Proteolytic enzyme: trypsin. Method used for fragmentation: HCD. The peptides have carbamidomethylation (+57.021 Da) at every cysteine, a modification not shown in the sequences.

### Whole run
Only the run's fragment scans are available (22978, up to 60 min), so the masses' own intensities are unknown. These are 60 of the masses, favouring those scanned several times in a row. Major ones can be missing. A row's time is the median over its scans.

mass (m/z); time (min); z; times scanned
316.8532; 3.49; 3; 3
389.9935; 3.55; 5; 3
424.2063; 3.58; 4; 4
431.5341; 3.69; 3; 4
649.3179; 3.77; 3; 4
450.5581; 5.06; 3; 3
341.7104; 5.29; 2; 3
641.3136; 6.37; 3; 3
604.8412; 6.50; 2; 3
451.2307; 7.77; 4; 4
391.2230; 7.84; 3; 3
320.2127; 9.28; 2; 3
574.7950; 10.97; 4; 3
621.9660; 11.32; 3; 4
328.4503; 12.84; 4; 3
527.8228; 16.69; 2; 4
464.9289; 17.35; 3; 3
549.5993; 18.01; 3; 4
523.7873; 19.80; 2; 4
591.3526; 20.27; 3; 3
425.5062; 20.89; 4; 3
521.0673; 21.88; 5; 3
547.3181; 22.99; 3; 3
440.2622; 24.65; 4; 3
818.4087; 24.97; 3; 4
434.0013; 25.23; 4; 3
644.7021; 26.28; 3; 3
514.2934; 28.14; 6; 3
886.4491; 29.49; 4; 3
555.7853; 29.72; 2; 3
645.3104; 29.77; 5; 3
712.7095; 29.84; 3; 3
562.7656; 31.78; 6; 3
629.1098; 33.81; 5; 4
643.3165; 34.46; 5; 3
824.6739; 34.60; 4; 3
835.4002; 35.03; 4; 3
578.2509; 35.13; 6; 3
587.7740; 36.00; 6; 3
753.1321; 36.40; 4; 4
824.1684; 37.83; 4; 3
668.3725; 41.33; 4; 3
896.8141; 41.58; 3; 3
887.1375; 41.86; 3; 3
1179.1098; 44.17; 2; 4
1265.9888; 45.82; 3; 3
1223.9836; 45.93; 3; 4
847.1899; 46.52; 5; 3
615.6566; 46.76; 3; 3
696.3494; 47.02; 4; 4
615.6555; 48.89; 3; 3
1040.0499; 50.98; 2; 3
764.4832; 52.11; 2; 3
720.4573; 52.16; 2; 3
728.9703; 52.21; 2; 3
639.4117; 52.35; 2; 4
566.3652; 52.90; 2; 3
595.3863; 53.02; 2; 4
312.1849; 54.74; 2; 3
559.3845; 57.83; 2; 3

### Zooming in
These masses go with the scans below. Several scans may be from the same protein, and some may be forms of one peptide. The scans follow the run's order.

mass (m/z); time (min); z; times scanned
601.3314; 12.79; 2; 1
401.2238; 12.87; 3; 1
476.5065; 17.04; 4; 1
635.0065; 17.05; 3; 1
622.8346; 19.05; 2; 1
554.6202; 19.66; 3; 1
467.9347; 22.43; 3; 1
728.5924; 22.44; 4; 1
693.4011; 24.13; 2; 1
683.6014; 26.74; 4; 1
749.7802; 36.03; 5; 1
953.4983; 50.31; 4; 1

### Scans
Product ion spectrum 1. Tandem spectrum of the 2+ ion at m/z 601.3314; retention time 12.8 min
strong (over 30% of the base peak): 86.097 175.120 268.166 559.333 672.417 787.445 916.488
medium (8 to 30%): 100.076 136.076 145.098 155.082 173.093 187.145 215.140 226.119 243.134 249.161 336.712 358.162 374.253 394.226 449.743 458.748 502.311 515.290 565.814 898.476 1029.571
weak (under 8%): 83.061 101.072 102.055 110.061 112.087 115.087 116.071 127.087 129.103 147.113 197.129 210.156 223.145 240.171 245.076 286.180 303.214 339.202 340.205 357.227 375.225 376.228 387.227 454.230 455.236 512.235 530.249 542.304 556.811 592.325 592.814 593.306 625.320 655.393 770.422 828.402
Likeliest peptide: ATLEDLGQAKR
Conf.: 0.99
What each peak is: {"86.097": "imm(L/I)", "101.072": "imm(Q)", "102.055": "imm(E)", "112.087": "imm(R-NH3)", "145.098": "a2", "155.082": "b2-H2O", "173.093": "b2", "175.120": "y1", "187.145": "int TL-CO", "197.129": "int TL-H2O", "215.140": "int TL", "243.134": "int LE", "245.076": "int ED", "268.166": "b3-H2O", "286.180": "b3", "303.214": "y2", "336.712": "y6^2+", "357.227": "y3-NH3", "358.162": "int LED", "374.253": "y3", "394.226": "y7^2+", "449.743": "y8-H2O^2+", "458.748": "y8^2+", "502.311": "y4", "512.235": "b5-H2O", "515.290": "y9^2+", "530.249": "b5", "542.304": "y5-NH3", "556.811": "y10-H2O^2+", "559.333": "y5", "565.814": "y10^2+", "592.325": "precursor-H2O^2+", "592.814": "precursor-NH3^2+", "625.320": "b6-H2O", "655.393": "y6-NH3", "672.417": "y6", "770.422": "y7-NH3", "787.445": "y7", "898.476": "y8-H2O", "916.488": "y8", "1029.571": "y9"}

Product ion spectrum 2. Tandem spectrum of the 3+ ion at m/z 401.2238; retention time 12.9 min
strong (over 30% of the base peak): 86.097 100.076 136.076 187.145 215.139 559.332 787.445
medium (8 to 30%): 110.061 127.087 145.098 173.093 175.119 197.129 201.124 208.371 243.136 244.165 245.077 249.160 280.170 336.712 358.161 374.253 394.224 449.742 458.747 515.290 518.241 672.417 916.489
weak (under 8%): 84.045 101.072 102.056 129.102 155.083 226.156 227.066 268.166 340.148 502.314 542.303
The same neutral mass as scan 1, in a different charge state and at about the same time. Shared peaks include that scan's y5, y6, y6^2+, y7, y7^2+, y8, y8^2+ and y9^2+.
Likeliest peptide: ATLEDLGQAKR
Conf.: 0.99
What each peak is: {"84.045": "imm(E-H2O)", "86.097": "imm(L/I)", "101.072": "imm(Q)", "102.056": "imm(E)", "145.098": "a2", "155.083": "b2-H2O", "173.093": "b2", "175.119": "y1", "187.145": "int TL-CO", "197.129": "int TL-H2O", "215.139": "int TL", "227.066": "int ED-H2O", "243.136": "int LE", "245.077": "int ED", "268.166": "b3-H2O", "280.170": "y5^2+", "336.712": "y6^2+", "358.161": "int LED", "374.253": "y3", "394.224": "y7^2+", "449.742": "y8-H2O^2+", "458.747": "y8^2+", "502.314": "y4", "515.290": "y9^2+", "542.303": "y5-NH3", "559.332": "y5", "672.417": "y6", "787.445": "y7", "916.489": "y8"}

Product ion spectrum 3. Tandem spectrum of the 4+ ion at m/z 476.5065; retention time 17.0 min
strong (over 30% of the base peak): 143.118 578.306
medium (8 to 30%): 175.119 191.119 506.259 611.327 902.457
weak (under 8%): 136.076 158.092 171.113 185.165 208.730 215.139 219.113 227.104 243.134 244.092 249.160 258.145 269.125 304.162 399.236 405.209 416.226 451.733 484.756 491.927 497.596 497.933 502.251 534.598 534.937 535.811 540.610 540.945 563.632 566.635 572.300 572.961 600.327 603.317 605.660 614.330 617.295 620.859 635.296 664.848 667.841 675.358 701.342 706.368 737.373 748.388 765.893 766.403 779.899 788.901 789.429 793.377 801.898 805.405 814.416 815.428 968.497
Likeliest peptide: AVIEREFRPGIETTER
Conf.: 0.99
What each peak is: {"143.118": "a2", "158.092": "y1-NH3", "171.113": "b2", "175.119": "y1", "215.139": "int IE-CO", "243.134": "int IE", "304.162": "y2", "399.236": "int IER", "405.209": "y3", "451.733": "y8^2+", "497.596": "y12^3+", "497.933": "y12^3+ iso1", "506.259": "y4", "540.610": "y13^3+", "540.945": "y13^3+ iso1", "603.317": "y10^2+", "611.327": "y15^3+", "617.295": "y5-H2O", "635.296": "y5", "667.841": "y11^2+", "737.373": "y12-NH3^2+", "748.388": "y6", "801.898": "y13-NH3^2+", "805.405": "y7", "902.457": "y8"}

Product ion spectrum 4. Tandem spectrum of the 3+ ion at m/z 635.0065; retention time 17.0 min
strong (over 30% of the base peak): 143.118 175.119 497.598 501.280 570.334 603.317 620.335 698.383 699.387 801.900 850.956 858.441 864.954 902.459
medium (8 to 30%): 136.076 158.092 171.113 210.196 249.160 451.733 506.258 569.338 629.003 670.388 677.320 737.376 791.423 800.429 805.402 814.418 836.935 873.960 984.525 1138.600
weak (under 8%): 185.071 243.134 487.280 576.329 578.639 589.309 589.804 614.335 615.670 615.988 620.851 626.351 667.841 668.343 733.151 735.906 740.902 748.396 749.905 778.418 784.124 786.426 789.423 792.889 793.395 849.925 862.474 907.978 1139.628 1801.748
Same neutral mass as scan 3, in a different charge state and at about the same time. Shared peaks include scan 3's b2, y1, y4, y7, y8, y8^2+, y10^2+ and y11^2+.
Likeliest peptide: AVIEREFRPGIETTER
Conf.: 0.99
What each peak is: {"143.118": "a2", "158.092": "y1-NH3", "171.113": "b2", "175.119": "y1", "243.134": "int IE", "451.733": "y8^2+", "501.280": "b8^2+", "506.258": "y4", "569.338": "b5", "603.317": "y10^2+", "626.351": "b11-NH3^2+", "629.003": "precursor-H2O^3+", "667.841": "y11^2+", "668.343": "y11^2+ iso1", "670.388": "a6", "698.383": "b6", "699.387": "b12^2+", "737.376": "y12-NH3^2+", "740.902": "b13-H2O^2+", "749.905": "b13^2+", "791.423": "b14-H2O^2+", "800.429": "b14^2+", "801.900": "y13-NH3^2+", "805.402": "y7", "858.441": "y14-NH3^2+", "864.954": "b15^2+", "902.459": "y8", "907.978": "y15-NH3^2+", "984.525": "b8-NH3", "1138.600": "b10-NH3"}

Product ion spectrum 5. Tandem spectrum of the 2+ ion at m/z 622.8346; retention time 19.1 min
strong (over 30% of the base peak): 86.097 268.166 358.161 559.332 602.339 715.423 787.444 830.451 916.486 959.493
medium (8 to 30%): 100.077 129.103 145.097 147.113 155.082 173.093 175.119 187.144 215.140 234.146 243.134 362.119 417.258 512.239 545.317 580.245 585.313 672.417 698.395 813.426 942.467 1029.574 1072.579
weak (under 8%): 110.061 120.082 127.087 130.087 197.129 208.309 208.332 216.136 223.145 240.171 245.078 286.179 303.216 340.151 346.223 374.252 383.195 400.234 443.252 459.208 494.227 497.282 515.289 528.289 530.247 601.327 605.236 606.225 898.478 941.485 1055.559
Against scan 2, the neutral mass is about 43.01 Da heavier. Shared peaks include scan 2's b2 and y1. Shifted by that mass: that scan's y3 to 417.258, y4 to 545.317, y5 to 602.339, y6 to 715.423, y7 to 830.451.
Likeliest peptide: ATLEDLGQAK[Carbamyl]R
Conf.: 0.90
What each peak is: {"86.097": "imm(L/I)", "145.097": "a2", "155.082": "b2-H2O", "173.093": "b2", "175.119": "y1", "187.144": "int TL-CO", "197.129": "int TL-H2O", "215.140": "int TL", "243.134": "int LE", "245.078": "int ED", "268.166": "b3-H2O", "286.179": "b3", "340.151": "int LED-H2O", "346.223": "y2", "358.161": "int LED", "400.234": "y3-NH3", "417.258": "y3", "459.208": "int TLED", "512.239": "b5-H2O", "528.289": "y4-NH3", "530.247": "b5", "545.317": "y4", "585.313": "y5-NH3", "602.339": "y5", "698.395": "y6-NH3", "715.423": "y6", "813.426": "y7-NH3", "830.451": "y7", "941.485": "y8-H2O", "942.467": "y8-NH3", "959.493": "y8", "1055.559": "y9-NH3", "1072.579": "y9"}

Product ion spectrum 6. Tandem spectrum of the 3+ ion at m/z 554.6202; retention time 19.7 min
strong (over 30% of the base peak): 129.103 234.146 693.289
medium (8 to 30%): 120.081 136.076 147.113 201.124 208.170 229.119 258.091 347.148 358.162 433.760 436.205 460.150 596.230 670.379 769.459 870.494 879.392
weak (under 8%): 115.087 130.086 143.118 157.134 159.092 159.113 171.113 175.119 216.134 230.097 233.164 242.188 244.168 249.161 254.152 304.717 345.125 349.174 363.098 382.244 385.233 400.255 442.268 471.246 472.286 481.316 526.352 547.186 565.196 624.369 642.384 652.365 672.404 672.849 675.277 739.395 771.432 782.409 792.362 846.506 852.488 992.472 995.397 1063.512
Likeliest peptide: VEELKALSVPCSDSK
Conf.: 0.99
What each peak is: {"129.103": "y1-H2O", "130.086": "y1-NH3", "147.113": "y1", "201.124": "a2", "216.134": "y2-H2O", "229.119": "b2", "230.097": "int PC-CO", "234.146": "y2", "242.188": "int LK", "258.091": "int PC", "345.125": "int PCS", "347.148": "y6^2+", "349.174": "y3", "358.162": "b3", "363.098": "int CSD", "400.255": "int KALS", "436.205": "y4", "442.268": "int ELKA", "460.150": "int PCSD", "471.246": "b4", "547.186": "int PCSDS", "596.230": "y5", "642.384": "a6", "652.365": "b6-H2O", "670.379": "b6", "675.277": "y6-H2O", "693.289": "y6", "792.362": "y7", "852.488": "b8-H2O", "870.494": "b8", "879.392": "y8", "992.472": "y9", "1063.512": "y10"}

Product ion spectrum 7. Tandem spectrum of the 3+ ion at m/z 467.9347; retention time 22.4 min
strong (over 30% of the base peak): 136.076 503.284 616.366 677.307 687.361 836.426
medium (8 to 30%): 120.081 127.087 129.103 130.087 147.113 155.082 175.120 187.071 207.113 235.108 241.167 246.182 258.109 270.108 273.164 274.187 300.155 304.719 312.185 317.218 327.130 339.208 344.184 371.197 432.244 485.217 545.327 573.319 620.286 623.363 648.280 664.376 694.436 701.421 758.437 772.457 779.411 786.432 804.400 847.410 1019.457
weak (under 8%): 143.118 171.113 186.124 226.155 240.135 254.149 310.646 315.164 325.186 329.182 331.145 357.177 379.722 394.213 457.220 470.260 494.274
Likeliest peptide: M[Oxidation]LRGVNVLADAVK
Conf.: 0.99
What each peak is: {"129.103": "y1-H2O", "130.087": "y1-NH3", "147.113": "y1", "246.182": "y2", "258.109": "int ADA", "300.155": "int LAD", "317.218": "y3", "344.184": "b6^2+", "357.177": "int ADAV", "432.244": "y4", "457.220": "b4-NH3", "503.284": "y5", "545.327": "a5", "573.319": "b5", "616.366": "y6", "623.363": "b6-CH4SO", "687.361": "b6", "758.437": "a7", "786.432": "b7"}

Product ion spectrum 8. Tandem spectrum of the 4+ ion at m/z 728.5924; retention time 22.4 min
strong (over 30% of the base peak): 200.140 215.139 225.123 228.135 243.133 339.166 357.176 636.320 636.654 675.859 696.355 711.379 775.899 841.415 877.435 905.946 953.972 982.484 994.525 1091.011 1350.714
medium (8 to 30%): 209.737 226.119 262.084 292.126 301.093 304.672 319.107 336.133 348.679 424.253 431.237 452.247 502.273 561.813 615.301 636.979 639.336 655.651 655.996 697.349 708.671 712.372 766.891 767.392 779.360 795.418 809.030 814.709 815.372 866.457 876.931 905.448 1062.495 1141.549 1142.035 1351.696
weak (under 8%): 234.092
Likeliest peptide: ELNICTGCGPGAMEAPMKGAAVGHAQQR
Conf.: 0.99
What each peak is: {"200.140": "int LN-CO", "215.139": "a2", "225.123": "b2-H2O", "226.119": "int PGA", "228.135": "int LN", "234.092": "int CT-CO", "243.133": "b2", "262.084": "int CT", "319.107": "int CTG", "339.166": "b3-H2O", "348.679": "y6^2+", "357.176": "b3", "431.237": "y3", "452.247": "b4-H2O", "502.273": "y4", "561.813": "y11^2+", "636.320": "y19^3+", "636.654": "y19^3+ iso1", "639.336": "y5", "675.859": "y13^2+", "696.355": "y6", "708.671": "y21^3+", "711.379": "y14^2+", "766.891": "y15-H2O^2+", "767.392": "y15-NH3^2+", "775.899": "y15^2+", "795.418": "y7", "814.709": "y24^3+", "841.415": "y16^2+", "866.457": "y8", "876.931": "y17^2+", "877.435": "y17^2+ iso1", "905.448": "y18^2+", "905.946": "y18^2+ iso1", "953.972": "y19^2+", "982.484": "y20^2+", "994.525": "y10", "1062.495": "y21^2+", "1091.011": "y22^2+", "1141.549": "y23^2+", "1350.714": "y13"}

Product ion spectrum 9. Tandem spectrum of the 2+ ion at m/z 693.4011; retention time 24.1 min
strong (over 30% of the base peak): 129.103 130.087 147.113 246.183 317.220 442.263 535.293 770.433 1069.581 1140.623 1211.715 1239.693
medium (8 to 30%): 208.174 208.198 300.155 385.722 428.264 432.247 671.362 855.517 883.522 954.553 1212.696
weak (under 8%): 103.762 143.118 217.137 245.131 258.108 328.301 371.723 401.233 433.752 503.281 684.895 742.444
Against scan 7, the neutral mass is about 15.99 Da lighter. The peaks in common include that scan's y1, y2, y3, y4 and y5. Moved by the same mass: that scan's b6 to 671.362, b7 to 770.433.
Likeliest peptide: MLRGVNVLADAVK
Conf.: 0.99
What each peak is: {"129.103": "y1-H2O", "130.087": "y1-NH3", "147.113": "y1", "217.137": "a2", "245.131": "b2", "246.183": "y2", "258.108": "int ADA", "300.155": "int LAD", "317.220": "y3", "385.722": "b7^2+", "401.233": "b3", "432.247": "y4", "433.752": "b8-NH3^2+", "442.263": "b8^2+", "503.281": "y5", "535.293": "b10^2+", "671.362": "b6", "684.895": "precursor-NH3^2+", "742.444": "a7", "770.433": "b7", "883.522": "b8", "954.553": "b9", "1069.581": "b10", "1140.623": "b11", "1239.693": "b12"}

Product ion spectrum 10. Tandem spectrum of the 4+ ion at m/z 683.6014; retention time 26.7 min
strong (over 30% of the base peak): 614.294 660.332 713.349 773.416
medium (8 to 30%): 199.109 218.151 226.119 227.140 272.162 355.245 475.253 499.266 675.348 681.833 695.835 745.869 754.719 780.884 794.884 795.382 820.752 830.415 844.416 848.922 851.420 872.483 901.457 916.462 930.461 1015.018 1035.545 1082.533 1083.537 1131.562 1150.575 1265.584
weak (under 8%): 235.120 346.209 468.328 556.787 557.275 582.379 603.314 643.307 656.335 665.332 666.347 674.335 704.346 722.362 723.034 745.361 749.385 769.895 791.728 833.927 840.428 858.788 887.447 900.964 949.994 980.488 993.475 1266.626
Likeliest peptide: SALPTPHEIRNHLDDYVIGQEQAK
Conf.: 0.99
What each peak is: {"199.109": "int PT", "218.151": "y2", "235.120": "int PH", "272.162": "b3", "346.209": "y3", "475.253": "y4", "603.314": "y5", "643.307": "y6-NH3", "660.332": "y6", "675.348": "int PTPHEI", "722.362": "y18^3+", "749.385": "y13-H2O^2+", "754.719": "y19^3+", "773.416": "y7", "820.752": "y21^3+", "848.922": "b15^2+", "872.483": "y8", "930.461": "b16^2+", "949.994": "y16^2+", "1035.545": "y9", "1131.562": "y19^2+", "1150.575": "y10", "1265.584": "y11"}

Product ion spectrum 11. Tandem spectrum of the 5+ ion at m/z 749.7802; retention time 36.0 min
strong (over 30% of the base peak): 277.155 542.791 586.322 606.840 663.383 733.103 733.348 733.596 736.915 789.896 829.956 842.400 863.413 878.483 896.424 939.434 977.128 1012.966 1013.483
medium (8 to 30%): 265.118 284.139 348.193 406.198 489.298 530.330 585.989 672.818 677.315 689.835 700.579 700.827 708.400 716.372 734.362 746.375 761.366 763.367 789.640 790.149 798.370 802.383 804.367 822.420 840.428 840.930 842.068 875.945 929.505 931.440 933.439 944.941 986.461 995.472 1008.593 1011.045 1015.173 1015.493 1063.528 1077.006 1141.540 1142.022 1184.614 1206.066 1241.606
Likeliest peptide: KLGYFVTESSEHFAEYTPWFIKPGREDLIER
Conf.: 0.90
What each peak is: {"348.193": "int FVT", "530.330": "y4", "542.791": "y9^2+", "585.989": "y14^3+", "586.322": "y14^3+ iso1", "606.840": "y10^2+", "663.383": "y11^2+", "689.835": "b12^2+", "736.915": "y12^2+", "746.375": "precursor-NH3^5+", "763.367": "b13^2+", "829.956": "y13^2+", "863.413": "b15^2+", "878.483": "y14^2+", "944.941": "b16^2+", "986.461": "b17-H2O^2+", "995.472": "b17^2+", "1241.606": "b11"}

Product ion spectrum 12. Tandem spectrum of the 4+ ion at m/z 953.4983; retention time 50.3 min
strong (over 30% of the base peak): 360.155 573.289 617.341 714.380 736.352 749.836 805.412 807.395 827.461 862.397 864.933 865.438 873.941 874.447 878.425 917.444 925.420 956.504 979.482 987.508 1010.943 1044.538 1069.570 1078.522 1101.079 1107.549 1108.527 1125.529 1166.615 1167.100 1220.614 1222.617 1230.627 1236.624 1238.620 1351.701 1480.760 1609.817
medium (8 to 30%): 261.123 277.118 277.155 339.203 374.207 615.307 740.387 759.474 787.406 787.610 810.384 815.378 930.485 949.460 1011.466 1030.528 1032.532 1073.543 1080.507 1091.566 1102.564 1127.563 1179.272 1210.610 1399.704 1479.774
Likeliest peptide: EFFDLRPYGLIQMLDLLHPIYKETAAYGHFGR
Conf.: 0.90
What each peak is: {"261.123": "int PY", "277.118": "b2", "277.155": "int IY", "374.207": "int PIY", "573.289": "y5", "736.352": "y6", "740.387": "b12^2+", "805.412": "y14^2+", "807.395": "y7", "864.933": "y15-H2O^2+", "865.438": "y15-NH3^2+", "873.941": "y15^2+", "874.447": "y15^2+ iso1", "878.425": "y8", "930.485": "y16^2+", "979.482": "y9", "1044.538": "y18^2+", "1101.079": "y19^2+", "1108.527": "y10", "1125.529": "b9", "1166.615": "y20^2+", "1220.614": "b10-H2O", "1230.627": "y21^2+", "1236.624": "y11", "1238.620": "b10", "1351.701": "b11", "1479.774": "b12", "1609.817": "y14"}

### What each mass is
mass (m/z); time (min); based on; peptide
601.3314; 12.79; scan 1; ATLEDLGQAKR
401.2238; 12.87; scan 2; ATLEDLGQAKR
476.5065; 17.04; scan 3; AVIEREFRPGIETTER
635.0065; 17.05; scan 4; AVIEREFRPGIETTER
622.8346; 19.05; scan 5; ATLEDLGQAK[Carbamyl]R
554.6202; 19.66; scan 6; VEELKALSVPCSDSK
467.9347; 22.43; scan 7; M[Oxidation]LRGVNVLADAVK
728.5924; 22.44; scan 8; ELNICTGCGPGAMEAPMKGAAVGHAQQR
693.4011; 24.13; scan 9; MLRGVNVLADAVK
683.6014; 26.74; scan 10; SALPTPHEIRNHLDDYVIGQEQAK
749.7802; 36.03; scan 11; KLGYFVTESSEHFAEYTPWFIKPGREDLIER
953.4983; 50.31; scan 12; EFFDLRPYGLIQMLDLLHPIYKETAAYGHFGR